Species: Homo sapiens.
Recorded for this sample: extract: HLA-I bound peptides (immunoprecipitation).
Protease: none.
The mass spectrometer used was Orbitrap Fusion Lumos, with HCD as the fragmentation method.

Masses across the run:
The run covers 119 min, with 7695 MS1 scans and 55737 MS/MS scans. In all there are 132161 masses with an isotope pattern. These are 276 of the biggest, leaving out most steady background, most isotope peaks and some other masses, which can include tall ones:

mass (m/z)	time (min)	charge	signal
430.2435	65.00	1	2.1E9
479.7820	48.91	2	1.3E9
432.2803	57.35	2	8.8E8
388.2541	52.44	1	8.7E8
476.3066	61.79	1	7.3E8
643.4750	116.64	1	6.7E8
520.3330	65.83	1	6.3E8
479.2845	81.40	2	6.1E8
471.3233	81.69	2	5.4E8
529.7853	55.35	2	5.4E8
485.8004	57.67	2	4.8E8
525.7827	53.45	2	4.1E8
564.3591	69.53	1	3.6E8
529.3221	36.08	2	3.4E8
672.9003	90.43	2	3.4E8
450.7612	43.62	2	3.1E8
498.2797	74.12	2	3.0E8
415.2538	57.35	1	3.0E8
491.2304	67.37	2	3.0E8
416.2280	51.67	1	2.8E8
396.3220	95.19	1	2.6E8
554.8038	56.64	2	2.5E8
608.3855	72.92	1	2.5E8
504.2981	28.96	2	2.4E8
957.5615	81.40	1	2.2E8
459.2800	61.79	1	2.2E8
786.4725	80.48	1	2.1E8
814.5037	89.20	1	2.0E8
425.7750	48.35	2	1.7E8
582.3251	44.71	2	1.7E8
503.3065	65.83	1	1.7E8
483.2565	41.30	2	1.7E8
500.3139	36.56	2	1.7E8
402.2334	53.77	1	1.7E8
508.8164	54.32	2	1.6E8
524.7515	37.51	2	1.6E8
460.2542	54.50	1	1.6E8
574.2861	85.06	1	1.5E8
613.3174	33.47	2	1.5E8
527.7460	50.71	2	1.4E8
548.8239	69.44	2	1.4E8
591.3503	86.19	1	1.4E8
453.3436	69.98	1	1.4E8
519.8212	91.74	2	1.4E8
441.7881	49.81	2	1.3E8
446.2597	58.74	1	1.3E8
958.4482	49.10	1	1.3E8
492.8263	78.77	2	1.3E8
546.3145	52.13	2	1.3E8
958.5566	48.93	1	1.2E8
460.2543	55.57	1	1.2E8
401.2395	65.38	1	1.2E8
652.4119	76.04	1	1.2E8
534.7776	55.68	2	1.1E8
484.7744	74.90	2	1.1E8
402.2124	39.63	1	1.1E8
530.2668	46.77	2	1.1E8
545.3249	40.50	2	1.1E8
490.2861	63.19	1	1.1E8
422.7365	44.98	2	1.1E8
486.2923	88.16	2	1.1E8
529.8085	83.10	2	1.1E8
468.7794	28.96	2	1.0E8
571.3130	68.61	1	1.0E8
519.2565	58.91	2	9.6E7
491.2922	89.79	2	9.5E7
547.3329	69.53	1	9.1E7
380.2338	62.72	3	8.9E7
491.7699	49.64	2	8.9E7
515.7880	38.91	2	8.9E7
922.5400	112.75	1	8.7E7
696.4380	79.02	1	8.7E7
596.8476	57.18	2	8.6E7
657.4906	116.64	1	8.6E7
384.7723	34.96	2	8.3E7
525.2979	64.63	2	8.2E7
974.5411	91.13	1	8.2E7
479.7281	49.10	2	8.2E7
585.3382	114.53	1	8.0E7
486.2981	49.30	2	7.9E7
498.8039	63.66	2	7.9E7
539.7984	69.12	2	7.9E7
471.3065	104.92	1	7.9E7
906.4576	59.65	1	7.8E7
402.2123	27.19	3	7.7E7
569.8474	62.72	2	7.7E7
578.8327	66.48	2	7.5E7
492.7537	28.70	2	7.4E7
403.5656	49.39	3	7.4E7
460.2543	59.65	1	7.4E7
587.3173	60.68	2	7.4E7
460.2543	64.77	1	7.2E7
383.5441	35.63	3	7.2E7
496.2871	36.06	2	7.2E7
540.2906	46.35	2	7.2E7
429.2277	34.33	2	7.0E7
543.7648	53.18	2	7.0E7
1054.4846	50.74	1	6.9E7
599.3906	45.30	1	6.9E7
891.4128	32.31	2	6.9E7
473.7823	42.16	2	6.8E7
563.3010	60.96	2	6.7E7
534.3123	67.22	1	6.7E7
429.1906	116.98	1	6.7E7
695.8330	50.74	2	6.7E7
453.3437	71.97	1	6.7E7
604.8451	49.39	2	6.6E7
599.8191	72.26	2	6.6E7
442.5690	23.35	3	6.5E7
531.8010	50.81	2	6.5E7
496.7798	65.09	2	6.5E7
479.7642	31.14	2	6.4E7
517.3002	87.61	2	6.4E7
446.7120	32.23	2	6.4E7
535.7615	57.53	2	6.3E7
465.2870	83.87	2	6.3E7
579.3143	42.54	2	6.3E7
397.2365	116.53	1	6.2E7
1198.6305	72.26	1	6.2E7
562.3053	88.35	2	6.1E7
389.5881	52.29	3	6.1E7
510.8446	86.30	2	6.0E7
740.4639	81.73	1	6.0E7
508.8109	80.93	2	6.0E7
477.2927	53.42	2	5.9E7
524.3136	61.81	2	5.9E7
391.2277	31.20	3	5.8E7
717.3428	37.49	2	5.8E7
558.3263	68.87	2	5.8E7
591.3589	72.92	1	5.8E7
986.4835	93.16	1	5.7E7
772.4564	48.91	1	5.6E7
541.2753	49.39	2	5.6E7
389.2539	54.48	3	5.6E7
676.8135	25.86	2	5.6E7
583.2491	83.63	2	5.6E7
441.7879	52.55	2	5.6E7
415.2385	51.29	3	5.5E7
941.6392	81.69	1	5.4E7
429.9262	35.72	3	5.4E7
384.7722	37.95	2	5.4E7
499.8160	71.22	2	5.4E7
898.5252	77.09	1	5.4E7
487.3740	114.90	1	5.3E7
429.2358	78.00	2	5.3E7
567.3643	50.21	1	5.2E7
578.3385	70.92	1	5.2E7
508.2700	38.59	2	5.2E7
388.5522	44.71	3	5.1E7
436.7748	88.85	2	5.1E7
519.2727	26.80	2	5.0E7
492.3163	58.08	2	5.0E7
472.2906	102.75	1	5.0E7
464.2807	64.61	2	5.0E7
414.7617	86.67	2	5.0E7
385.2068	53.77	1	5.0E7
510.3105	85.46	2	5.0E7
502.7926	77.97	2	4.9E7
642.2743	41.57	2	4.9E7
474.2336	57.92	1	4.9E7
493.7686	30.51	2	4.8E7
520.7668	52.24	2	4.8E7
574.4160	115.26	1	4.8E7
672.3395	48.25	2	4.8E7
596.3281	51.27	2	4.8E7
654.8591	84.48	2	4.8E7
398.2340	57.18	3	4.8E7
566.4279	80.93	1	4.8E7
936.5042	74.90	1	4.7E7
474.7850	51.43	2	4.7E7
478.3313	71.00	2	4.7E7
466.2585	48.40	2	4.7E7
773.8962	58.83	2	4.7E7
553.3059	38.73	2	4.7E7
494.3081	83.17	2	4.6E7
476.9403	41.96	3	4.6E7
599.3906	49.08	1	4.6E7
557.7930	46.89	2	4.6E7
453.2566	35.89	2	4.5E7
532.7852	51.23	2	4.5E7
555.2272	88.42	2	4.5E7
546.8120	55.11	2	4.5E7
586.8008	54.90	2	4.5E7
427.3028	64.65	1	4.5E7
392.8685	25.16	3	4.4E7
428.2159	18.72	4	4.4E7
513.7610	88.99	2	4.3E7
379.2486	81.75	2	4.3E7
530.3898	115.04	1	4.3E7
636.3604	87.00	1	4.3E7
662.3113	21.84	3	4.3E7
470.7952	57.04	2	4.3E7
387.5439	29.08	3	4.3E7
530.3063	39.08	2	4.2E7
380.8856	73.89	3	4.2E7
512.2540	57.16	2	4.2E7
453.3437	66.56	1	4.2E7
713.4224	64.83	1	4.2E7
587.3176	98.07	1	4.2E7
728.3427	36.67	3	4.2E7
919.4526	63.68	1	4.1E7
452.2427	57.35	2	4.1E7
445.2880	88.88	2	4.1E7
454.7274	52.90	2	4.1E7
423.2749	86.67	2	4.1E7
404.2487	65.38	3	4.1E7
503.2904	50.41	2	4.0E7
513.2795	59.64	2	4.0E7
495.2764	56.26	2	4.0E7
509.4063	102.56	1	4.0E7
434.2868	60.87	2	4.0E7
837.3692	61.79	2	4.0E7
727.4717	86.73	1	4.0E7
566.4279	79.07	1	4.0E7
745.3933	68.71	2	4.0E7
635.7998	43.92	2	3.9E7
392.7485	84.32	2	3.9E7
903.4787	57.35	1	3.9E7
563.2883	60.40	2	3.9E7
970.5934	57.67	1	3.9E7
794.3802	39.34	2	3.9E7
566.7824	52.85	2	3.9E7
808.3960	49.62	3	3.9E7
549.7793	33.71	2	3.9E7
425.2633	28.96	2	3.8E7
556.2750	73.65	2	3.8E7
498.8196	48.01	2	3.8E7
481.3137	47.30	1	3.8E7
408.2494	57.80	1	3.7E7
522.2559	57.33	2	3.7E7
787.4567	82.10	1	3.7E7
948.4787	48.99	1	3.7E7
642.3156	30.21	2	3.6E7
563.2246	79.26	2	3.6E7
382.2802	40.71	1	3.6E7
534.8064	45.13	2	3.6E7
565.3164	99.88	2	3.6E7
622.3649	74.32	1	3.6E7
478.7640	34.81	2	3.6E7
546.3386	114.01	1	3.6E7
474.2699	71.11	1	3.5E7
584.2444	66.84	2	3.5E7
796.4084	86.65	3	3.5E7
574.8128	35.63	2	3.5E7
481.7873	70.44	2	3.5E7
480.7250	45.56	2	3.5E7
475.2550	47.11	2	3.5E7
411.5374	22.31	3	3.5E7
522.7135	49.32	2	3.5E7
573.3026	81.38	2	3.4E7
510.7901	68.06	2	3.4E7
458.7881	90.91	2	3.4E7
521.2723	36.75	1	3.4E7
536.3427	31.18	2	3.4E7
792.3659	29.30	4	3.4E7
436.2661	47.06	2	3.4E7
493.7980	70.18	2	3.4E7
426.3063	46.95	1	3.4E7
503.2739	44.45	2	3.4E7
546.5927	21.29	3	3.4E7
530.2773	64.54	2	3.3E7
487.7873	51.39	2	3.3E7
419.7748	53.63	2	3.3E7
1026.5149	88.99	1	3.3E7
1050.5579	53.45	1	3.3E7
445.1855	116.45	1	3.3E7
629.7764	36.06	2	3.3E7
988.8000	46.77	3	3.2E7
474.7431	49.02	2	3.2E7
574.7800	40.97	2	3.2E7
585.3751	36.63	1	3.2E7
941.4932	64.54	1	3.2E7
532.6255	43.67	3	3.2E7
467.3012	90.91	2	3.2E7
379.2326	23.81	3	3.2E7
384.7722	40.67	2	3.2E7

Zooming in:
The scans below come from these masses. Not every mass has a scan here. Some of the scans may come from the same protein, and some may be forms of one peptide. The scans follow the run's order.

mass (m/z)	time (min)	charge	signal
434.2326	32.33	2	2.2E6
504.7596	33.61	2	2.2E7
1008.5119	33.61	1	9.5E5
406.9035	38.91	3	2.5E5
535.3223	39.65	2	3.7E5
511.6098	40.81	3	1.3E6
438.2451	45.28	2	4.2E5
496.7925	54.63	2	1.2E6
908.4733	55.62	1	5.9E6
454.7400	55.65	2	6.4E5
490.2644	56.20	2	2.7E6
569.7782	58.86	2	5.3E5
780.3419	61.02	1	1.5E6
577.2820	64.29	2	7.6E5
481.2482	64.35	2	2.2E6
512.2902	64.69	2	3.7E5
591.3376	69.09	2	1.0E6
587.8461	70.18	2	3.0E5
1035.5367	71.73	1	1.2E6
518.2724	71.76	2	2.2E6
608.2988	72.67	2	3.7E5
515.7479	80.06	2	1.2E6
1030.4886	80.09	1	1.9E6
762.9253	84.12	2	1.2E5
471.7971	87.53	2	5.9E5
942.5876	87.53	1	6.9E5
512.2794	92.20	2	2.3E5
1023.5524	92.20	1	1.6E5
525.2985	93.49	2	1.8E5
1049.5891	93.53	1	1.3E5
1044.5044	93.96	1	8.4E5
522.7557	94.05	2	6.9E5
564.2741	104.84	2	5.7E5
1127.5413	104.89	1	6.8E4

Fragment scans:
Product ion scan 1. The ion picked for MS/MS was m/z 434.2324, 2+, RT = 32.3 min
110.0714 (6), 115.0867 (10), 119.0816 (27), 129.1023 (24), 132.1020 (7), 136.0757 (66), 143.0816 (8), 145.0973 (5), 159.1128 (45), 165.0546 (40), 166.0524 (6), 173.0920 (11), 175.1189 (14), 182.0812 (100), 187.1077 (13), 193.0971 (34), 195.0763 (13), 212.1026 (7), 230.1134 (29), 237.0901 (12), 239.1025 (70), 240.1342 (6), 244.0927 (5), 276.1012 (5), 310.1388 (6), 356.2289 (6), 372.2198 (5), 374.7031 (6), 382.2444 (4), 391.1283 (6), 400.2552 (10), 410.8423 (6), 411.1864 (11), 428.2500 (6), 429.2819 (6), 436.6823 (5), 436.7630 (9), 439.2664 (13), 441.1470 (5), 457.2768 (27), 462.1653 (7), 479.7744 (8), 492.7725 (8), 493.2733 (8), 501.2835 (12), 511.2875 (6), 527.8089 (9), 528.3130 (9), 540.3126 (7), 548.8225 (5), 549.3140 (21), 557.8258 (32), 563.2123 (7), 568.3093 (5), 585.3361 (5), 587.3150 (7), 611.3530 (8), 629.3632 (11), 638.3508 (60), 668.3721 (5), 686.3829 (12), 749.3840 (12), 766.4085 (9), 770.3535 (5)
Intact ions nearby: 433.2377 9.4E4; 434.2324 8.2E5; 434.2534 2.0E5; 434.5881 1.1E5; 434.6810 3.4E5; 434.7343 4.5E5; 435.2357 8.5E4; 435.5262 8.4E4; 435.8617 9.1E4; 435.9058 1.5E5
Ions assigned:
y1 182.0812
y2 239.1025
y3 310.1388
y4 411.1864
y6 638.3508
y7 766.4085
b2 230.1134
b4 457.2768
b6 629.3632
b7 686.3829
y7-17 749.3840
y7-18(2+) 374.7031
b2-18 212.1026
b4-18 439.2664
b5-18 540.3126
b6-18 611.3530
b7-18 668.3721
a4 429.2819
TA-28 internal 145.0973
TA internal 173.0920
QKV internal 356.2289
KVTA internal 400.2552
imm. Y 136.0757
Candidate: TQKVTAGY (prob. 99%)

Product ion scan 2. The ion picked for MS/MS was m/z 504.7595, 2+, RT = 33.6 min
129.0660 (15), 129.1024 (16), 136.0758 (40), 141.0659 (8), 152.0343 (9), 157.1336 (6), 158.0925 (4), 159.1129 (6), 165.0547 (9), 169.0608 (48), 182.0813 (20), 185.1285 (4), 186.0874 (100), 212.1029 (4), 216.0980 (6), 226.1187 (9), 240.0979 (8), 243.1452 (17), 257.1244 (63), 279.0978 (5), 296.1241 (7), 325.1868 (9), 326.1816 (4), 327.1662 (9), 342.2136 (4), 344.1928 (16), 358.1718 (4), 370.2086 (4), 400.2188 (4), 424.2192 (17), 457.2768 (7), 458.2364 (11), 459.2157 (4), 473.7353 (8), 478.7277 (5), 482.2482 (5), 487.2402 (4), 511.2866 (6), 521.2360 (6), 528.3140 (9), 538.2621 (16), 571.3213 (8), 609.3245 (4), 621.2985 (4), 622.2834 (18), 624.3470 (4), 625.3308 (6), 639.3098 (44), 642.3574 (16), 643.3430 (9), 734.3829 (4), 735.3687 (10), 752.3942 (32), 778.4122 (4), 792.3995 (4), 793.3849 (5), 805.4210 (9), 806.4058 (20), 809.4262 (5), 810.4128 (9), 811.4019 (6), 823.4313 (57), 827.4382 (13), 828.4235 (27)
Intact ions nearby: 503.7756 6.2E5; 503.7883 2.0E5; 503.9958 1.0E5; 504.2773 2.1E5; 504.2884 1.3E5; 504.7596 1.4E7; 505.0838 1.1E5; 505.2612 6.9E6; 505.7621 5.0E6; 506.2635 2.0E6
Ions assigned:
y1 182.0813
y2 296.1241
y3 424.2192
y4 538.2621
y5 639.3098
y6 752.3942
y7 823.4313
b2 186.0874
b3 257.1244
b4 370.2086
b8 827.4382
y2-17 279.0978
y4-17 521.2360
y5-18 621.2985
y5-17 622.2834
y6-18 734.3829
y6-17 735.3687
y7-18 805.4210
y7-17 806.4058
b2-17 169.0608
b3-17 240.0979
b8-18 809.4262
b8-17 810.4128
a2 158.0925
a4 342.2136
AL-28 internal 157.1336
AL internal 185.1285
TN internal 216.0980
NK internal 243.1452
TNK-18 internal 326.1816
TNK internal 344.1928
ALTN internal 400.2188
LTNK internal 457.2768
TNKN internal 458.2364
imm. Y 136.0758
Candidate: GQALTNKNY (prob. 99%)

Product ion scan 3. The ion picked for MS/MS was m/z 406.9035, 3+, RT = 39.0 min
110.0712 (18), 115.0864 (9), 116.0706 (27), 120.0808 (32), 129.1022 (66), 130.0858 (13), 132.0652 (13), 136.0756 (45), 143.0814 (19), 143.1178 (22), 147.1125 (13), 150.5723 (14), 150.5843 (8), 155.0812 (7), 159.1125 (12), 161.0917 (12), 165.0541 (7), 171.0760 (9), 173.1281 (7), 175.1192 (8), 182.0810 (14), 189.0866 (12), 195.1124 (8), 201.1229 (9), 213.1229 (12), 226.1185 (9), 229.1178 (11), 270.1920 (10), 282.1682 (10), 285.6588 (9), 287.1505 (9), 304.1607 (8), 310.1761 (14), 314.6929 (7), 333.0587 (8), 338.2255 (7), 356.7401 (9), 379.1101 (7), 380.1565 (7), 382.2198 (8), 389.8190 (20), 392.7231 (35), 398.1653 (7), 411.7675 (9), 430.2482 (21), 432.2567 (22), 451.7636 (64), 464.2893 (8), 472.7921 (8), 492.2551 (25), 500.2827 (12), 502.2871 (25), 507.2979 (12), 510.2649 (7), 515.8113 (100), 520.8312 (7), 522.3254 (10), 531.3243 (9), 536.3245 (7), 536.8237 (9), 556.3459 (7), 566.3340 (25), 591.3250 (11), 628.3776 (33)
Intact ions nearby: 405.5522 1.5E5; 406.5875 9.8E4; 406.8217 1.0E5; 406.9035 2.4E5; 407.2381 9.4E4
Ions assigned:
y1 147.1125
y3 432.2567
y4 531.3243
y5 628.3776
y5(2+) 314.6929
y8(2+) 515.8113
y9(2+) 566.3340
b2 189.0866
b4 492.2551
b5 591.3250
y1-18 129.1022
y1-17 130.0858
y8-17(2+) 507.2979
b2-18 171.0760
a2 161.0917
imm. F 120.0808
Candidate: STFRVPVERK (prob. 99%)

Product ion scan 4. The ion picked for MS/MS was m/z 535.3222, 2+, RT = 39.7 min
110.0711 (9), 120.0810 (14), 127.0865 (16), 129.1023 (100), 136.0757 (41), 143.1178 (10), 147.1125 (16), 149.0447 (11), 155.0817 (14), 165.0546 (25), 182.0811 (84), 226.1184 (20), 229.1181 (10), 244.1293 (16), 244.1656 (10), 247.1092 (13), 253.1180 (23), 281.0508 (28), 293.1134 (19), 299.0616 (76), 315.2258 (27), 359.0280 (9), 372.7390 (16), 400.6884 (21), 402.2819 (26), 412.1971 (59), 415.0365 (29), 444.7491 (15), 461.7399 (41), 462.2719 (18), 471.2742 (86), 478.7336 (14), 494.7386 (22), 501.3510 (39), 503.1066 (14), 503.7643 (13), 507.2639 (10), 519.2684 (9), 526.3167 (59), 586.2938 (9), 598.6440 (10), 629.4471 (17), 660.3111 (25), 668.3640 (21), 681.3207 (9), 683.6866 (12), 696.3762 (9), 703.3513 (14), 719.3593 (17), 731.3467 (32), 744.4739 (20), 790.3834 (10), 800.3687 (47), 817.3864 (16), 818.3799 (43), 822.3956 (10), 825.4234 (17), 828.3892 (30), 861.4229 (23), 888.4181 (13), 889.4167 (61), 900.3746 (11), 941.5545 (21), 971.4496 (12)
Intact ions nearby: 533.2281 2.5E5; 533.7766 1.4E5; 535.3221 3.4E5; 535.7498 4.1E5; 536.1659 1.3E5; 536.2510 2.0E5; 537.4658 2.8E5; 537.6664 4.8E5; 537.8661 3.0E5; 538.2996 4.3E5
Ions assigned:
y1 147.1125
y3 402.2819
y4 501.3510
y5 629.4471
y5(2+) 315.2258
y6 744.4739
y6(2+) 372.7390
b6 668.3640
b8(2+) 462.2719
y1-18 129.1023
precursor-18(2+) 526.3167
Candidate: (pyro)-QTLDKVVRK (prob. 99%)

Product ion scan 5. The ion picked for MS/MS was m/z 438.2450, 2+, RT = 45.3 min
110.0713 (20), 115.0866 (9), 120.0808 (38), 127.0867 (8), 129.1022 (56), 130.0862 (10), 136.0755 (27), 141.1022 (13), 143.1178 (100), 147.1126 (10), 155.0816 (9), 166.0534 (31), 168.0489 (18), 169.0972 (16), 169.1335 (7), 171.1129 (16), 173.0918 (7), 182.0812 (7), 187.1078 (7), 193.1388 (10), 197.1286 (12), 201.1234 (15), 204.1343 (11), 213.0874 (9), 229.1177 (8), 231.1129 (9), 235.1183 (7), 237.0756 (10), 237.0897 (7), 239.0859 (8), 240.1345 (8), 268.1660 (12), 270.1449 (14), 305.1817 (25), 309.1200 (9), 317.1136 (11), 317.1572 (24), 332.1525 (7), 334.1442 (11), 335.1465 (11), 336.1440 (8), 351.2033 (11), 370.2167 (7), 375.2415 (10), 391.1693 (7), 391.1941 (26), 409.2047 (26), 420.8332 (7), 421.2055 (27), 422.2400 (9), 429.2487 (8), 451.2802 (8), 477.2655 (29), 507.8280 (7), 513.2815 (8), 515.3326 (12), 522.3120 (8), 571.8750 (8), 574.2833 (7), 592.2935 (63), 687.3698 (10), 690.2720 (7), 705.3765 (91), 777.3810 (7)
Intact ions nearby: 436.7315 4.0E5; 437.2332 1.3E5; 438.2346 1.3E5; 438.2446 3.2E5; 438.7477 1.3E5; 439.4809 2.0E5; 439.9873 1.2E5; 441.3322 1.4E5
Ions assigned:
y1 147.1126
y2 204.1343
y3 305.1817
y5 477.2655
y6 592.2935
y7 705.3765
b2 171.1129
y1-18 129.1022
y1-17 130.0862
y2-17 187.1078
y6-18 574.2833
y7-18 687.3698
a2 143.1178
Candidate: GIIDTATGK (prob. 99%)

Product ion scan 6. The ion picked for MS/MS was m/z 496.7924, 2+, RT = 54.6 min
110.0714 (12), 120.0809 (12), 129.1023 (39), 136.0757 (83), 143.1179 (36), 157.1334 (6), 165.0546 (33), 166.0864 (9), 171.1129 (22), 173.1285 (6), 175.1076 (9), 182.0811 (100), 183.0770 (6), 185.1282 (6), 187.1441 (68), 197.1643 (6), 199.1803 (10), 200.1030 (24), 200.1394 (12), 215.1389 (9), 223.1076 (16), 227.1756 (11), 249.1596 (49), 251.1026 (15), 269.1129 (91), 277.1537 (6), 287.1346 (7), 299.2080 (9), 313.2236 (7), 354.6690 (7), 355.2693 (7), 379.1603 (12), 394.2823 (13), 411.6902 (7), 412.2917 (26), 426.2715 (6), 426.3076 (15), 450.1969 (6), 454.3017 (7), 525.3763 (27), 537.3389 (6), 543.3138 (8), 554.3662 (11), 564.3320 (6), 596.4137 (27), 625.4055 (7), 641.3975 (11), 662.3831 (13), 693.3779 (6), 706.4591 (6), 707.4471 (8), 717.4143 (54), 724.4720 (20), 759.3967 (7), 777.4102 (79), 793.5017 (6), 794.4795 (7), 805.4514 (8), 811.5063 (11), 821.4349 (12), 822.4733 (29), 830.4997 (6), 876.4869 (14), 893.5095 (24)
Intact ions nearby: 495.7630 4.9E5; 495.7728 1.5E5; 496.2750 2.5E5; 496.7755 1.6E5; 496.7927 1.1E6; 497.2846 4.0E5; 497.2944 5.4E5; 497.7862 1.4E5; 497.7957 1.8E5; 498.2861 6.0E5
Ions assigned:
y1 182.0811
y2 269.1129
y7 822.4733
y8 893.5095
b2 171.1129
b3 299.2080
b4 412.2917
b5 525.3763
b6 596.4137
b7 724.4720
b8 811.5063
y2-18 251.1026
y3-18 379.1603
y4-18 450.1969
y7-17 805.4514
y8-17 876.4869
b4-18 394.2823
b7-18 706.4591
b7-17 707.4471
b8-17 794.4795
a2 143.1179
LA-28 internal 157.1334
LA internal 185.1282
LL-28 internal 199.1803
AQ internal 200.1030
AK internal 200.1394
LL internal 227.1756
AQS internal 287.1346
AKL internal 313.2236
KLL internal 355.2693
LLAQ internal 426.2715
AKLL internal 426.3076
imm. Y 136.0757
Candidate: VAKLLAQSY (prob. 99%)

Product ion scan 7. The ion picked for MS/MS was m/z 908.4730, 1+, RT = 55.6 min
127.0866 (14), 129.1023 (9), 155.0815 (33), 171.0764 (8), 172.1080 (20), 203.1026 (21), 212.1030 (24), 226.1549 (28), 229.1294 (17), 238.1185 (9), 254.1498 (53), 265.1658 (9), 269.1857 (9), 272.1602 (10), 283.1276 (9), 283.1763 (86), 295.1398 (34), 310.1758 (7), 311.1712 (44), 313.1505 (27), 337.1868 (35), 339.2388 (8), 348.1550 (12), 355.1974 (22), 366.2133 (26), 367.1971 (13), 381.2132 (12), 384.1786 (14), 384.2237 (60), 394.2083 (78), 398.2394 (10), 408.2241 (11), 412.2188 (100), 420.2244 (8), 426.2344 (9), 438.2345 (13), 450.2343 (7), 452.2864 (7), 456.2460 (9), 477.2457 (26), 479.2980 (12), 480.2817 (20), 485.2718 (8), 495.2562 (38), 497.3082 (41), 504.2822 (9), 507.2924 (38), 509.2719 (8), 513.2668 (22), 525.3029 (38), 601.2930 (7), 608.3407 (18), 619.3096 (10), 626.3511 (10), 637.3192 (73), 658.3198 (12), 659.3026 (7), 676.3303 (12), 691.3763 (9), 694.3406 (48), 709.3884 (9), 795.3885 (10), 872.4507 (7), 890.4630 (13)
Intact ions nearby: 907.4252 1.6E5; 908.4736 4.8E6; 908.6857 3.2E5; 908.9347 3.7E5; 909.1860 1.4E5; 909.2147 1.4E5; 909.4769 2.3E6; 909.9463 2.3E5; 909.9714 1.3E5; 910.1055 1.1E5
Ions assigned:
y2 283.1276
y3 384.1786
y6 637.3192
y7 694.3406
y8 795.3885
b3 272.1602
b5 426.2344
b6 525.3029
b7 626.3511
y6-18 619.3096
y7-18 676.3303
b5-18 408.2241
b6-18 507.2924
b7-18 608.3407
b8-18 709.3884
a5 398.2394
a6 497.3082
precursor-18 890.4630
GPG internal 212.1030
PGV internal 254.1498
GPGV internal 311.1712
TGPG internal 313.1505
PGVT internal 355.1974
PGVTT internal 456.2460
Candidate: ITGPGVTTY (prob. 99%)

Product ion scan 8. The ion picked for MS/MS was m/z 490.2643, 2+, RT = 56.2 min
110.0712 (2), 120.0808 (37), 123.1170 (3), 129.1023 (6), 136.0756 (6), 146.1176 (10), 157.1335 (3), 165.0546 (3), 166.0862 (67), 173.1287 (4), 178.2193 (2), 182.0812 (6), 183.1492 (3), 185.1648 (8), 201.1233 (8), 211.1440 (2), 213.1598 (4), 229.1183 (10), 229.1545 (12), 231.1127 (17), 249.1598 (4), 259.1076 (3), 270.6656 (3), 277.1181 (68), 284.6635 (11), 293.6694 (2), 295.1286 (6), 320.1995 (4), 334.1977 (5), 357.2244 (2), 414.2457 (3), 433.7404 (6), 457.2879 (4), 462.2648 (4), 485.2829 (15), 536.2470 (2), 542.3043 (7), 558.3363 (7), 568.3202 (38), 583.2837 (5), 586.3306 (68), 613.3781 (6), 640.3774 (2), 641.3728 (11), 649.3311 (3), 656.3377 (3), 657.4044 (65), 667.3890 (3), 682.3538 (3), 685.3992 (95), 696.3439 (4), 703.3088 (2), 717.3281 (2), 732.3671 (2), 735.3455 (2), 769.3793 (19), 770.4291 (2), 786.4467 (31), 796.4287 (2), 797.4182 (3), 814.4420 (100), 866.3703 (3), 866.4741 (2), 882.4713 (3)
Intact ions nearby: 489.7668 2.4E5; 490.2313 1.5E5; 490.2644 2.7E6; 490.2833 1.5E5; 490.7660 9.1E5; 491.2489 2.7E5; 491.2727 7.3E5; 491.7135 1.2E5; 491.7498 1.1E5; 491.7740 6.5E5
Ions assigned:
y1 166.0862
y2 295.1286
b3 357.2244
b4 414.2457
b5 485.2829
b6 586.3306
b6(2+) 293.6694
b7 685.3992
b8 814.4420
y2-18 277.1181
b6-18 568.3202
b6-18(2+) 284.6635
b7-18 667.3890
b7-18(2+) 334.1977
b8-18 796.4287
b8-17 797.4182
a5 457.2879
a6 558.3363
a7 657.4044
a8 786.4467
TV-28 internal 173.1287
TV internal 201.1233
VE internal 229.1183
imm. F 120.0808
Candidate: RTVGATVEF (prob. 99%)

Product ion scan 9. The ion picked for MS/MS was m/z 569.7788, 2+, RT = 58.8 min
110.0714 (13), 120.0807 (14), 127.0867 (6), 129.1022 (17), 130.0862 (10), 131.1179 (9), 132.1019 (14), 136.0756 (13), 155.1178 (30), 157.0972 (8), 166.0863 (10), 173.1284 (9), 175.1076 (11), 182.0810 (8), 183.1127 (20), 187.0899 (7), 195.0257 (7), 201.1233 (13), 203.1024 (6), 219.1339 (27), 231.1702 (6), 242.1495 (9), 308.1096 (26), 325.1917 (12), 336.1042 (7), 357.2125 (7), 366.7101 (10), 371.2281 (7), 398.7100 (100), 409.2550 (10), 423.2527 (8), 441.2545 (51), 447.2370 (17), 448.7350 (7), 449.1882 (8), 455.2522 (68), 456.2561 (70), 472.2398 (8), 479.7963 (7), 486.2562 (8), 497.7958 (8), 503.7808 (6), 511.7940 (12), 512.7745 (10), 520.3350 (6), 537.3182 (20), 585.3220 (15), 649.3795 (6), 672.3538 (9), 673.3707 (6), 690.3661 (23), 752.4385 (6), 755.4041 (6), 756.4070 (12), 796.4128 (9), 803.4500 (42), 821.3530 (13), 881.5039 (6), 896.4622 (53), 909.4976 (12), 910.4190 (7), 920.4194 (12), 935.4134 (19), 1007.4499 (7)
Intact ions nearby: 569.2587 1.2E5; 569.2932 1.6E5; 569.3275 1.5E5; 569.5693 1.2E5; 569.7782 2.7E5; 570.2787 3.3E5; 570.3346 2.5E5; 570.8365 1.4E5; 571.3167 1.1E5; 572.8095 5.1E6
Ions assigned: none made
Candidate: no peptide assigned

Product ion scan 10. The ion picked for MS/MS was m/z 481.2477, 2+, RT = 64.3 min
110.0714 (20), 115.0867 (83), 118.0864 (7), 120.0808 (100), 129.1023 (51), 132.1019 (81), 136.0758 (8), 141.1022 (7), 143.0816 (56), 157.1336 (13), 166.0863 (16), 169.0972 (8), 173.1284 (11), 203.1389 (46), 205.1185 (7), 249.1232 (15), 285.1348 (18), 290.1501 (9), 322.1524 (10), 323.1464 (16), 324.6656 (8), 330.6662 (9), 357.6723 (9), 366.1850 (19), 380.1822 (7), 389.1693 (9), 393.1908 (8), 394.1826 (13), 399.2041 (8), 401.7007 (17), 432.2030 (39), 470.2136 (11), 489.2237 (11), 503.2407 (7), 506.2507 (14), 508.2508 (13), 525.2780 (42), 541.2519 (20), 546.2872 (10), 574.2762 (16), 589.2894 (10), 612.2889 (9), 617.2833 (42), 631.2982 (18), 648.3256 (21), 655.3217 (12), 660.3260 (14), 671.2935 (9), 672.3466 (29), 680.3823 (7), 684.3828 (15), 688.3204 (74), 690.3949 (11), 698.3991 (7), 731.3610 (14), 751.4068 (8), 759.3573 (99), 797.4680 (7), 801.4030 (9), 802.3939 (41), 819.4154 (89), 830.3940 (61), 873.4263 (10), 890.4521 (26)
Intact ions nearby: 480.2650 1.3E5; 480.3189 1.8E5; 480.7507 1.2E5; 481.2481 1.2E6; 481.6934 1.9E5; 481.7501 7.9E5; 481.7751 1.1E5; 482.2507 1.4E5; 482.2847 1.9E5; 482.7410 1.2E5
Ions assigned:
y1 132.1019
y2 203.1389
y5 525.2780
y6 672.3466
y7 819.4154
y8 890.4521
b2 143.0816
b3 290.1501
b5 574.2762
b6 631.2982
b7 759.3573
b7(2+) 380.1822
b8 830.3940
y5-17 508.2508
y6-17 655.3217
y7-17 802.3939
y7-17(2+) 401.7007
y8-17 873.4263
a2 115.0867
a7 731.3610
FH internal 285.1348
HGQ internal 323.1464
HGQA internal 394.1826
FFH internal 432.2030
FHGQ internal 470.2136
FFHG internal 489.2237
AFFH internal 503.2407
imm. H 110.0714
imm. F 120.0808
Candidate: AAFFHGQAL (prob. 99%)

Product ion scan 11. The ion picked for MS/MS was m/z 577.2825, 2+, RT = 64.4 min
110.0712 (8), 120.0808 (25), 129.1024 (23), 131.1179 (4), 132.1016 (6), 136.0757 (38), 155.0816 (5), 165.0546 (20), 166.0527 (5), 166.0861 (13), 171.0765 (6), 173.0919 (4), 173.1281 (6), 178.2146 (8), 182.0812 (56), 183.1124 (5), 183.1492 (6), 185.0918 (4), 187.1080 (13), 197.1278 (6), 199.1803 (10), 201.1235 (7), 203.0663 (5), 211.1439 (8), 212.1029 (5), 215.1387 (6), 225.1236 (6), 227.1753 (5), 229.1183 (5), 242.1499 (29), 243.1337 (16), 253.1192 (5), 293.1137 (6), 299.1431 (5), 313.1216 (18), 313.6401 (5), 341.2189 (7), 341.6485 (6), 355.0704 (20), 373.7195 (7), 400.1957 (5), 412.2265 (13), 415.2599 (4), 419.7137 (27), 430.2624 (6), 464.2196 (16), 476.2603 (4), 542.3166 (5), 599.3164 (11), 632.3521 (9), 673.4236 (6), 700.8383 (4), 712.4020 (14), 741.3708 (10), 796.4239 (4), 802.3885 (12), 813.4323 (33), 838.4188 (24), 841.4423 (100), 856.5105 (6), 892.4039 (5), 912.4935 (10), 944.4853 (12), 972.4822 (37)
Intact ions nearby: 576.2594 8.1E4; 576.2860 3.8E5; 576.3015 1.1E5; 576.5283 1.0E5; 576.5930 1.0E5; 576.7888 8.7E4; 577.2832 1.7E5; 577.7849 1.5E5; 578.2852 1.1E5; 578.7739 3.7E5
Ions assigned:
y1 182.0812
y2 313.1216
b5 599.3164
b6 712.4020
b7 841.4423
b8 972.4822
a8 944.4853
imm. Y 136.0757
Candidate: ALREELEMY (prob. 98%)

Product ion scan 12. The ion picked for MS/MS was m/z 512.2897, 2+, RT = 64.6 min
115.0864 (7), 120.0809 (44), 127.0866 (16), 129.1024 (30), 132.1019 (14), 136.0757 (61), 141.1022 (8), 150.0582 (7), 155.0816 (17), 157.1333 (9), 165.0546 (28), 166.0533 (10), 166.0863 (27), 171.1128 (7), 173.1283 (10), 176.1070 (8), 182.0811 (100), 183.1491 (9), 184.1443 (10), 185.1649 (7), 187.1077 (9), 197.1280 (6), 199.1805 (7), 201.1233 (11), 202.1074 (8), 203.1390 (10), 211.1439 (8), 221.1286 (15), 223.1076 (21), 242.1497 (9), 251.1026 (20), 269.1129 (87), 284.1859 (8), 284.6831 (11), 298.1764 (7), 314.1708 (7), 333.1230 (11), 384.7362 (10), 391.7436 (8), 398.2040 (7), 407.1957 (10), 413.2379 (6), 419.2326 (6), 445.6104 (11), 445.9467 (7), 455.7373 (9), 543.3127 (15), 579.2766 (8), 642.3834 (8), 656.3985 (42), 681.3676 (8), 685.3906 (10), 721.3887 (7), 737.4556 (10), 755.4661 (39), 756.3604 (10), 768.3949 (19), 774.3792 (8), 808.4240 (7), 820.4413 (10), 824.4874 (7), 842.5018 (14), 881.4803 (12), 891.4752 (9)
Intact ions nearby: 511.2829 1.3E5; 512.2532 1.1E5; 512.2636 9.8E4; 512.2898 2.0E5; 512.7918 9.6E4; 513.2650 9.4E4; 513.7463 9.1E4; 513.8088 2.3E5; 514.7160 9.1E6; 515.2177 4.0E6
Ions assigned:
y1 182.0811
y2 269.1129
b5 543.3127
b6 656.3985
b7 755.4661
b8 842.5018
y2-18 251.1026
b7-18 737.4556
b8-18 824.4874
b8-17(2+) 413.2379
VS internal 187.1077
IAE internal 314.1708
imm. Y 136.0757
Candidate: KTIAEIVSY (prob. 99%)

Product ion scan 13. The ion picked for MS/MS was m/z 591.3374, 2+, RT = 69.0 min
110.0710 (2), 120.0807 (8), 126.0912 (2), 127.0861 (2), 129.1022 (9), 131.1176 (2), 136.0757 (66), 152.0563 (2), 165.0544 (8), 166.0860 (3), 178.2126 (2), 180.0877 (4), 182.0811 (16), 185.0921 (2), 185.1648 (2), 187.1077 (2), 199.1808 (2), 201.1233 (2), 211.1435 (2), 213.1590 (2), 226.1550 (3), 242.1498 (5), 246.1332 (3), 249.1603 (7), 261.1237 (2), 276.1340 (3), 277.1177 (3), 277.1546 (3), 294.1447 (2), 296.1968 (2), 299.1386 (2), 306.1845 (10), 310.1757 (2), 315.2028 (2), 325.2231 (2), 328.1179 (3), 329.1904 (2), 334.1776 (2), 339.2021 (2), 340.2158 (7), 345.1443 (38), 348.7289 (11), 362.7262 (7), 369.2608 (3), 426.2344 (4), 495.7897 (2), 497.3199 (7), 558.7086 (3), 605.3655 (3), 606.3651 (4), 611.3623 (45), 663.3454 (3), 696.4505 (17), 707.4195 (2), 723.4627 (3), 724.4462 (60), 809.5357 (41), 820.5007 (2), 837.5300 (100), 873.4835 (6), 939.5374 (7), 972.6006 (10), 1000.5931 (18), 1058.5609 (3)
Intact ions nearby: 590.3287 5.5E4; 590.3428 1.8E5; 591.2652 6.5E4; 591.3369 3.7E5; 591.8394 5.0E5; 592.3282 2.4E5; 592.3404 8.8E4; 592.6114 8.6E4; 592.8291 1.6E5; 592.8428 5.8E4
Ions assigned:
y1 182.0811
y2 345.1443
b3 369.2608
b4 497.3199
b4(2+) 249.1603
b5 611.3623
b5(2+) 306.1845
b6 724.4462
b6(2+) 362.7262
b7 837.5300
b8 1000.5931
b6-17 707.4195
b7-17 820.5007
a6 696.4505
a7 809.5357
a8 972.6006
VI-28 internal 185.1648
VI internal 213.1590
IQ internal 242.1498
IY internal 277.1546
imm. Y 136.0757
Candidate: RVIQNIIYY (prob. 99%)

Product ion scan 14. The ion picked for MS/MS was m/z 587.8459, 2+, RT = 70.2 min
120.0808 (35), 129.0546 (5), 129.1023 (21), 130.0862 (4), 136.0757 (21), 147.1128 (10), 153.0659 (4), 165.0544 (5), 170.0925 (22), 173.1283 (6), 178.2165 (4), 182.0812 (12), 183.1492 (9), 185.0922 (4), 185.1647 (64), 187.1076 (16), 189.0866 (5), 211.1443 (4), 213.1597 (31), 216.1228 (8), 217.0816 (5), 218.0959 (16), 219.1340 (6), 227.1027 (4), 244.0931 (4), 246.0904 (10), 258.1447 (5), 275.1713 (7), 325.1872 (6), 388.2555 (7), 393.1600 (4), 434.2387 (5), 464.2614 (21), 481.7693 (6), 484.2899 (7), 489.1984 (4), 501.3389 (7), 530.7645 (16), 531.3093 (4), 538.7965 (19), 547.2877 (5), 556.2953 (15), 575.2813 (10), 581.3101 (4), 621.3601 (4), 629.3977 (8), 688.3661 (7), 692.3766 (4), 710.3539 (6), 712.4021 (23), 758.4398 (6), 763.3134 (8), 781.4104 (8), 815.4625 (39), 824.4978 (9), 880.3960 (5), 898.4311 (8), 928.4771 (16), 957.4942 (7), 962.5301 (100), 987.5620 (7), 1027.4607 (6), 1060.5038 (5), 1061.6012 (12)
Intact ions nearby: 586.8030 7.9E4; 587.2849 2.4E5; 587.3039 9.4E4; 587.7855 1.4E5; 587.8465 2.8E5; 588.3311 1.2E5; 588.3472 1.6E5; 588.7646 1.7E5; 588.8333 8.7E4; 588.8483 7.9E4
Ions assigned:
y1 147.1128
y2 275.1713
y3 388.2555
y4 501.3389
y5 629.3977
y6 758.4398
y7 815.4625
y8 962.5301
y8(2+) 481.7693
y9 1061.6012
b2 213.1597
y1-18 129.1023
y1-17 130.0862
y2-17 258.1447
a2 185.1647
imm. F 120.0808
Candidate: IVFGEQLIQK (prob. 99%)

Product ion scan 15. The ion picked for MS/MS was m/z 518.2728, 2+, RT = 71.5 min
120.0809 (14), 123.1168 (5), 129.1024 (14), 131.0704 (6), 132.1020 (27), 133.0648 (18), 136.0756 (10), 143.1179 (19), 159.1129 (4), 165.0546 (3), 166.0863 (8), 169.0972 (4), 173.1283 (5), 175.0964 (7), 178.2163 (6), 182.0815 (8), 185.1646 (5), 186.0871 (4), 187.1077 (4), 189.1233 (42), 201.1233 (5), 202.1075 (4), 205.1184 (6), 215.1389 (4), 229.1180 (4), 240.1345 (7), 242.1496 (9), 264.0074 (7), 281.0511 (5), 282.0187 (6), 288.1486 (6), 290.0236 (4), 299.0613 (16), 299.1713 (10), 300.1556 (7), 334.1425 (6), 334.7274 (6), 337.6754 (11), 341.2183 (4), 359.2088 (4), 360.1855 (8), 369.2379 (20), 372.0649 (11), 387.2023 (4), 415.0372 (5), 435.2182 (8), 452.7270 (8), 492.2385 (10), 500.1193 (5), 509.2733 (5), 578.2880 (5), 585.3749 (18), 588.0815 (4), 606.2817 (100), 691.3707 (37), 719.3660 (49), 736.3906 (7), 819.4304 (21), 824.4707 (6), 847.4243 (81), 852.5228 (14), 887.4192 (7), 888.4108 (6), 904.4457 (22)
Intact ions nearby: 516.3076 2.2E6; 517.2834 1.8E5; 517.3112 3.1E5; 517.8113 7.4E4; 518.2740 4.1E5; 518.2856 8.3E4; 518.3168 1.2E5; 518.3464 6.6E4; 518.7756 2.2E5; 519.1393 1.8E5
Ions assigned:
y1 132.1020
y2 189.1233
b2 288.1486
b3 435.2182
b4 492.2385
b5 606.2817
b6 719.3660
b6(2+) 360.1855
b7 847.4243
b8 904.4457
b8(2+) 452.7270
y3-18 299.1713
y3-17 300.1556
b8-17 887.4192
a5 578.2880
a6 691.3707
a7 819.4304
precursor-18(2+) 509.2733
QG internal 186.0871
LQ internal 242.1496
imm. F 120.0809
Candidate: RMFGNLQGL (prob. 99%)

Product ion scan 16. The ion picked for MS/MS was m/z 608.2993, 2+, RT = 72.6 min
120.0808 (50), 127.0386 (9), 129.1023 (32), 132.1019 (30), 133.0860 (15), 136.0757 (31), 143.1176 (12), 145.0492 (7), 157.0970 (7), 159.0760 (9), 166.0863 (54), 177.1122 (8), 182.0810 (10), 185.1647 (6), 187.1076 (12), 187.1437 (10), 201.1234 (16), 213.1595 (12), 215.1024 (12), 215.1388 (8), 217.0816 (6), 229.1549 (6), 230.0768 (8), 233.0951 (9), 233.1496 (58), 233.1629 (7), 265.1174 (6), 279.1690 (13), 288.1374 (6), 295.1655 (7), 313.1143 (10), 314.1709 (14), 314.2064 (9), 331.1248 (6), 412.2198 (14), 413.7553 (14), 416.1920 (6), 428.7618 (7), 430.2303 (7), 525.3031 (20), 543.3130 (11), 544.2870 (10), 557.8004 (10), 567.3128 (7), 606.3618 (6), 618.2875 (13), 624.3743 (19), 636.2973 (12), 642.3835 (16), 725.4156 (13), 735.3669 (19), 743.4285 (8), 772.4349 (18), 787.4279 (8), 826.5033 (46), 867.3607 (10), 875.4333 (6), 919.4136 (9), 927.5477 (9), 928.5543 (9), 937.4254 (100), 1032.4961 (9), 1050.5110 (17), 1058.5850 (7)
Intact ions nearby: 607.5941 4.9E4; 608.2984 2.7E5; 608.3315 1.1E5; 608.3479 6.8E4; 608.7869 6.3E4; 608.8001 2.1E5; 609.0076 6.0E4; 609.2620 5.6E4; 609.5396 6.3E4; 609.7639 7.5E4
Ions assigned:
y1 166.0863
y2 279.1690
b5 636.2973
b6 735.3669
b8 937.4254
b9 1050.5110
b5-18 618.2875
b8-18 919.4136
b9-18 1032.4961
imm. F 120.0808
imm. Y 136.0757
Candidate: KQYESVSDLF (prob. 90%)

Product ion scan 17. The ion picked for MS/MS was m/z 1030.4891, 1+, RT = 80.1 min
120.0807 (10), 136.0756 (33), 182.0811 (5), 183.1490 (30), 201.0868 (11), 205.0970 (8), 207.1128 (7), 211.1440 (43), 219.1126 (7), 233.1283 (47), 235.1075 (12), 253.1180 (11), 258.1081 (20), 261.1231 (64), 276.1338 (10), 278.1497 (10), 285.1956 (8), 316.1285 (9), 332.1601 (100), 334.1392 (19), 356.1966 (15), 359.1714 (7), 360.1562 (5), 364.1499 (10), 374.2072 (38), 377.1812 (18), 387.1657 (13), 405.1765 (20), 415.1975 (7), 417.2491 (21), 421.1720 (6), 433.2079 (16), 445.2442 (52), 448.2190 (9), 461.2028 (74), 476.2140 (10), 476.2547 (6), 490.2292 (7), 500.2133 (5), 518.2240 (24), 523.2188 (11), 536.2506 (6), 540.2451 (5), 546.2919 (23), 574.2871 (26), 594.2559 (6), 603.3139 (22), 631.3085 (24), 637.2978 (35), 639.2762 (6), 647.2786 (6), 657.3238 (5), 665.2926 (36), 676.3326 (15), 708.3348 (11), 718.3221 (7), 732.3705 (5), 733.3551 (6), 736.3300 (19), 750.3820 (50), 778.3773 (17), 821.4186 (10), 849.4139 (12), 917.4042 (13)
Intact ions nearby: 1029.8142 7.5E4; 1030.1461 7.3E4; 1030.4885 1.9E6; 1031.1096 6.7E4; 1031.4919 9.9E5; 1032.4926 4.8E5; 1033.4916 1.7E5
Ions assigned:
y1 182.0811
y2 253.1180
y8 917.4042
b2 211.1440
b3 374.2072
b4 445.2442
b5 574.2871
b6 631.3085
b7 778.3773
b8 849.4139
y2-18 235.1075
y6-18 639.2762
a2 183.1490
a4 417.2491
a5 546.2919
a6 603.3139
a7 750.3820
a8 821.4186
AEG internal 258.1081
GFA internal 276.1338
EGF-18 internal 316.1285
PYA internal 332.1601
EGF internal 334.1392
YAE internal 364.1499
AEGF internal 405.1765
YAEG internal 421.1720
PYAE internal 461.2028
PYAEG internal 518.2240
PYAEGF internal 665.2926
imm. F 120.0807
imm. Y 136.0756
Candidate: LPYAEGFAY (prob. 99%)

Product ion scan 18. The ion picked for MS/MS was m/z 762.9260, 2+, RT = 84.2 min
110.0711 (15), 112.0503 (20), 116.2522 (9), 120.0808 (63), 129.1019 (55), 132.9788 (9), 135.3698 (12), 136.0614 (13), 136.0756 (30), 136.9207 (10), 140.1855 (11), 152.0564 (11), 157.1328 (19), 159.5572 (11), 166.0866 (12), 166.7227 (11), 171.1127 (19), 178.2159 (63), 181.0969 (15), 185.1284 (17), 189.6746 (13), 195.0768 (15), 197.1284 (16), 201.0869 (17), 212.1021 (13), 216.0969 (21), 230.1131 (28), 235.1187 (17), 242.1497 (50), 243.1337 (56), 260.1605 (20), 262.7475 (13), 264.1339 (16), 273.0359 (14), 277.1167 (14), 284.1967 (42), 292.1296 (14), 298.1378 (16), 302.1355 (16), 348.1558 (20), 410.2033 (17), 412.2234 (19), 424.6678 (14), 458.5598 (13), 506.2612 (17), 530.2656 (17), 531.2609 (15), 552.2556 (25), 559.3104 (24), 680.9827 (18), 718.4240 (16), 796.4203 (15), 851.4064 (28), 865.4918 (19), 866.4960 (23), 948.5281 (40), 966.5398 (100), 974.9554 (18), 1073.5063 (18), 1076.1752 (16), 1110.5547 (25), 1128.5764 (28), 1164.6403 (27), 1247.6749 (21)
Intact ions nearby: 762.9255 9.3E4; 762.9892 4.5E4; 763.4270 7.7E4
Ions assigned:
y2 260.1605
y5 559.3104
y10 1128.5764
b2 171.1127
b3 284.1967
b7 718.4240
b8 865.4918
b9 966.5398
b11 1164.6403
y2-18 242.1497
y2-17 243.1337
y10-18 1110.5547
b9-18 948.5281
b12-18 1247.6749
imm. H 110.0711
imm. F 120.0808
Candidate: LGLLPHSFTPTTQL (prob. 99%)

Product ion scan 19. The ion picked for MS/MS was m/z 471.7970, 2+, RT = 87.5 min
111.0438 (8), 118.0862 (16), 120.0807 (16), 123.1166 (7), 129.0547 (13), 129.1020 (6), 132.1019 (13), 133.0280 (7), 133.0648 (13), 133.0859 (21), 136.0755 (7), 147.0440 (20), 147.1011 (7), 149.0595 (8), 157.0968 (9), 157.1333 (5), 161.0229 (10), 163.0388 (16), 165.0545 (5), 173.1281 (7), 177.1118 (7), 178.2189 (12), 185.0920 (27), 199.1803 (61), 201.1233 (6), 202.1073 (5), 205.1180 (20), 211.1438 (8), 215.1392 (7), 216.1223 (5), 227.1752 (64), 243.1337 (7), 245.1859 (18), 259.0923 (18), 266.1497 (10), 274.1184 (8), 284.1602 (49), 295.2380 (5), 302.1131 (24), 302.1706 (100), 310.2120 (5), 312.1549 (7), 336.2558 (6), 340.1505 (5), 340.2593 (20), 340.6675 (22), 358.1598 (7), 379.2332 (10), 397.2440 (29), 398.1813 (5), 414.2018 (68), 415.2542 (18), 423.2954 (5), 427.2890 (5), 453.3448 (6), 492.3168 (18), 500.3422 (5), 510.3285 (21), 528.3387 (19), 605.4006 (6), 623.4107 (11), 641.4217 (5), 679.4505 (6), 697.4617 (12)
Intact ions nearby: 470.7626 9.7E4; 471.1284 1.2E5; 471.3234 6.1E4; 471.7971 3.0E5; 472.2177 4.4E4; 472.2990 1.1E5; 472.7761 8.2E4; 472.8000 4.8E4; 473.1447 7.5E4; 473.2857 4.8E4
Ions assigned:
y1 118.0862
y2 205.1180
y3 302.1706
y4 415.2542
b2 227.1752
b3 340.2593
b4 427.2890
b5 528.3387
b6 641.4217
y3-18 284.1602
y4-18 397.2440
b5-18 510.3285
b6-18 623.4107
a2 199.1803
a5 500.3422
PS-28 internal 157.0968
IS-28 internal 173.1281
PS internal 185.0920
IS internal 201.1233
LP internal 211.1438
TL internal 215.1392
Candidate: ILISTLPSV (prob. 99%)

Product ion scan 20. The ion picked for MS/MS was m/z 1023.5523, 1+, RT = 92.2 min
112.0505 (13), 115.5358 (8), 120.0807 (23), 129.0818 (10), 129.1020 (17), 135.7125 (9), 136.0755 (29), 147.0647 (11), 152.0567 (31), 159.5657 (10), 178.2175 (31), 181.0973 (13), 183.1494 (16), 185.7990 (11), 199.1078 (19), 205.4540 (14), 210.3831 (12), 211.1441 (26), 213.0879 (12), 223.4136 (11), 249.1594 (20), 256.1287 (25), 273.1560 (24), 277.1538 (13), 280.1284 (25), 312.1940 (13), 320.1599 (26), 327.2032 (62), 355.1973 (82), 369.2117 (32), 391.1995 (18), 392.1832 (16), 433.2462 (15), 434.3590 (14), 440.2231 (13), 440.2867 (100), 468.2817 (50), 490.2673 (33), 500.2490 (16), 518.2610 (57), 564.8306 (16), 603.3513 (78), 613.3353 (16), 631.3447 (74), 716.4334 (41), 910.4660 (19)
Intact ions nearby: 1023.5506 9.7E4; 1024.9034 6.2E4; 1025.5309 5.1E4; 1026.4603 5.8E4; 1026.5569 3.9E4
Ions assigned:
y2 280.1284
y8 910.4660
b2 211.1441
b3 312.1940
b4 369.2117
b5 468.2817
b6 631.3447
b6-18 613.3353
a2 183.1494
a5 440.2867
a6 603.3513
PTG internal 256.1287
GVY internal 320.1599
PTGV internal 355.1973
YLN internal 391.1995
GVYL internal 433.2462
VYLN internal 490.2673
PTGVY internal 518.2610
imm. F 120.0807
imm. Y 136.0755
Candidate: LPTGVYLNF (prob. 99%)

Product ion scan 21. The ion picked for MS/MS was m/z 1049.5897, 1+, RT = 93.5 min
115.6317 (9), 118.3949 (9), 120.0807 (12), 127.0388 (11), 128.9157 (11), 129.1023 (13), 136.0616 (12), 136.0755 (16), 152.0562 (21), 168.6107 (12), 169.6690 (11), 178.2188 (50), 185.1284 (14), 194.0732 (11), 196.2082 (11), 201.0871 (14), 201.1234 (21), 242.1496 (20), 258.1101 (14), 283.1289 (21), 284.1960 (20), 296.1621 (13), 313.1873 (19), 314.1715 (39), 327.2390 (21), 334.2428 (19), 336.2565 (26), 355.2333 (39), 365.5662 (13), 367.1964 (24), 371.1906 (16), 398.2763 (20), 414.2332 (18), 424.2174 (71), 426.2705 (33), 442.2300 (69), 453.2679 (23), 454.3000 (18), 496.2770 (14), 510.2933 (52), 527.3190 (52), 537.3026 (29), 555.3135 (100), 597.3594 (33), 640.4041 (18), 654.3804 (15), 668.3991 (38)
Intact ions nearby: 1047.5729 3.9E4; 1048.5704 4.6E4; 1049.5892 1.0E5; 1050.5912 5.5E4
Ions assigned:
y2 283.1289
b2 201.0871
b3 314.1715
b5 442.2300
b6 555.3135
b7 668.3991
b5-18 424.2174
b6-18 537.3026
a5 414.2332
a6 527.3190
a7 640.4041
LAG internal 242.1496
GLL internal 284.1960
ALAG internal 313.1873
LAGL internal 355.2333
imm. Y 136.0755
Candidate: EALAGLLVTY (prob. 95%)

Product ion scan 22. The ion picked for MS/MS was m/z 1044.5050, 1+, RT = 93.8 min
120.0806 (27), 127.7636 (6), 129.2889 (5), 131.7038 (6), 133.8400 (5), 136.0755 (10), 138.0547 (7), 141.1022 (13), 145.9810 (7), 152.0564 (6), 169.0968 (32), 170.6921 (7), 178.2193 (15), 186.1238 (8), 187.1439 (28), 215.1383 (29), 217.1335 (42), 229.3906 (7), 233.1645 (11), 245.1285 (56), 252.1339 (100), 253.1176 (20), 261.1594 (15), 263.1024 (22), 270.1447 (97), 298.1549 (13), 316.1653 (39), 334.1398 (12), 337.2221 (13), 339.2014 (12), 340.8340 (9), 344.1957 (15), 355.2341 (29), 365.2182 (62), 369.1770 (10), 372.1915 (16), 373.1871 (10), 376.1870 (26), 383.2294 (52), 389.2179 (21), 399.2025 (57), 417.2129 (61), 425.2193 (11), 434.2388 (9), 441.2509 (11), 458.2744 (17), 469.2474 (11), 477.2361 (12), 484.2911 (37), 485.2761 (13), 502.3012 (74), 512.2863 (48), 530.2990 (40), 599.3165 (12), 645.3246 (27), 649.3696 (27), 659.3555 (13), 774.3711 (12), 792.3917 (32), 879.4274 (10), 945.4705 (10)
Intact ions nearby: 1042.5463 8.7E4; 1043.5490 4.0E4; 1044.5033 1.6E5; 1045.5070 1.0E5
Ions assigned:
y2 253.1176
b2 245.1285
b3 316.1653
b4 417.2129
b5 530.2990
b7 792.3917
y8-18 879.4274
b4-18 399.2025
b5-18 512.2863
b6-18 659.3555
a2 217.1335
a4 389.2179
a5 502.3012
PAT-18 internal 252.1339
PAT internal 270.1447
FDA internal 334.1398
LFD internal 376.1870
PATL internal 383.2294
TLFD internal 477.2361
PATLFD internal 645.3246
imm. F 120.0806
imm. Y 136.0755
Candidate: FPATLFDAY (prob. 99%)

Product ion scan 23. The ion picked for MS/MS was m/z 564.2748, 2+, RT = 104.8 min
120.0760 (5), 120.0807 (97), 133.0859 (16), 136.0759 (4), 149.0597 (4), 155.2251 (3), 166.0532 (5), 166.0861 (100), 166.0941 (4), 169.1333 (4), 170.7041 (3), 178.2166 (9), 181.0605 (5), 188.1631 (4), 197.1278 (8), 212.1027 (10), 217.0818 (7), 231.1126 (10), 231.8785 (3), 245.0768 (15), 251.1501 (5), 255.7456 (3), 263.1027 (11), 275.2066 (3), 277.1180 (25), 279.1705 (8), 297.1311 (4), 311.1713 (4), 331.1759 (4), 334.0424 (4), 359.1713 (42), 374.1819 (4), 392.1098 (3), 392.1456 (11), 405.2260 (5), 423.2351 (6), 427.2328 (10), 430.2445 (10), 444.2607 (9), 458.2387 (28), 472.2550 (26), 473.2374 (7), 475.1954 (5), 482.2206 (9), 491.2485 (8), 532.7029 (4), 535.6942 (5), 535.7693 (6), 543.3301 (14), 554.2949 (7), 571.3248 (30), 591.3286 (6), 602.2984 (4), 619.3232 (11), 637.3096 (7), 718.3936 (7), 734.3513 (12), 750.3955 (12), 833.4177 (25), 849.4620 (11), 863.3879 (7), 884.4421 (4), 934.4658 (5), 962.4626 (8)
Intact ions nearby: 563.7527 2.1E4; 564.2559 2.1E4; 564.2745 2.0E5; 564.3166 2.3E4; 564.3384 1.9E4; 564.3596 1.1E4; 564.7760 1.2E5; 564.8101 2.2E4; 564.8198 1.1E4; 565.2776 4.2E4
Ions assigned:
y1 166.0861
b2 197.1278
b3 311.1713
b4 458.2387
b5 571.3248
b6 718.3936
b7 833.4177
b8 962.4626
y2-18 277.1180
y3-18 392.1456
b5-17 554.2949
a2 169.1333
a4 430.2445
a5 543.3301
a8 934.4658
PN internal 212.1027
DE-28 internal 217.0818
DE internal 245.0768
FD internal 263.1027
PNF internal 359.1713
PNFI internal 472.2550
PNFIF internal 619.3232
PNFIFD internal 734.3513
imm. F 120.0807
Candidate: VPNFIFDEF (prob. 99%)

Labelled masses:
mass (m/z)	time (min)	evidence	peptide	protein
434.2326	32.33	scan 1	TQKVTAGY	MACF1
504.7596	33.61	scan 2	GQALTNKNY	CP
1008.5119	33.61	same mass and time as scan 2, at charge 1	GQALTNKNY	CP
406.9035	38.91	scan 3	STFRVPVERK	CP
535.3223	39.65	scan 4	(pyro)-QTLDKVVRK	PHKB
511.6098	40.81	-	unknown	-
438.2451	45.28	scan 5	GIIDTATGK	MACF1
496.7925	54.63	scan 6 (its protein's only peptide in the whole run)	VAKLLAQSY	AMOTL2 (rests on one peptide)
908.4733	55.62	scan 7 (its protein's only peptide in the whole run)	ITGPGVTTY	MASP2 (rests on one peptide)
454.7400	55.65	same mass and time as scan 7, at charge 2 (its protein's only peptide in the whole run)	ITGPGVTTY	MASP2 (rests on one peptide)
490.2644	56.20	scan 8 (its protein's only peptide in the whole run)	RTVGATVEF	UNC119B (rests on one peptide)
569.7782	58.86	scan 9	unknown	-
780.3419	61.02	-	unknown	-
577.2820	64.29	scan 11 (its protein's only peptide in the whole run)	ALREELEMY	CREBL2 (rests on one peptide)
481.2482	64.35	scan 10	AAFFHGQAL	CP
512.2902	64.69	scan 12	KTIAEIVSY	SYNE2
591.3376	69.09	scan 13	RVIQNIIYY	PHKB
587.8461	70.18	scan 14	IVFGEQLIQK	SYNE2
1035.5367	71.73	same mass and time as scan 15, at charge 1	RMFGNLQGL	CP
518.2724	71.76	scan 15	RMFGNLQGL	CP
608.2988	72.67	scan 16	KQYESVSDLF	SYNE2
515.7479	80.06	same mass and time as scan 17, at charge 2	LPYAEGFAY	ETV5
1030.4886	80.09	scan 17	LPYAEGFAY	ETV5
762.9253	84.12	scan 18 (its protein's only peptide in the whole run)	LGLLPHSFTPTTQL	MT-ATP6 (rests on one peptide)
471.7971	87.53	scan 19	ILISTLPSV	SYNE2
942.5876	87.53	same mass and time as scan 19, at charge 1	ILISTLPSV	SYNE2
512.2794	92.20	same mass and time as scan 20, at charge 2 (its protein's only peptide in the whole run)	LPTGVYLNF	PIK3CD (rests on one peptide)
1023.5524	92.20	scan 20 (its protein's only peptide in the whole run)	LPTGVYLNF	PIK3CD (rests on one peptide)
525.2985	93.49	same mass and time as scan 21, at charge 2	EALAGLLVTY	MACF1
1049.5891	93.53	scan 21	EALAGLLVTY	MACF1
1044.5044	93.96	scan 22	FPATLFDAY	CP
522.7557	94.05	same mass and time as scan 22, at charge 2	FPATLFDAY	CP
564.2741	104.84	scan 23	VPNFIFDEF	WASHC5
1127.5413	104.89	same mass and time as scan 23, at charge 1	VPNFIFDEF	WASHC5

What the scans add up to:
- Scans 1, 5 and 21: 3 peptides of Microtubule-actin cross-linking factor 1, isoforms 1/2/3/4/5 (MACF1, Q9UPN3). These scans cover residues 204-211, 2697-2705 and 4529-4538 of its 7388 residues.
- Scans 2, 3, 10, 15 and 22: 5 peptides of Ceruloplasmin (CP, P00450). These scans cover residues 296-309, 317-325, 790-799 and 964-972 of its 1065 residues.
- Scans 4 and 13: 2 peptides of Phosphorylase b kinase regulatory subunit beta (PHKB, Q93100). These scans cover residues 315-323 and 829-837 of its 1093 residues.
- Scans 12, 14, 16 and 19: 4 peptides of Nesprin-2 (SYNE2, Q8WXH0). These scans cover residues 1816-1825, 3942-3950, 4856-4864 and 6304-6313 of its 6885 residues.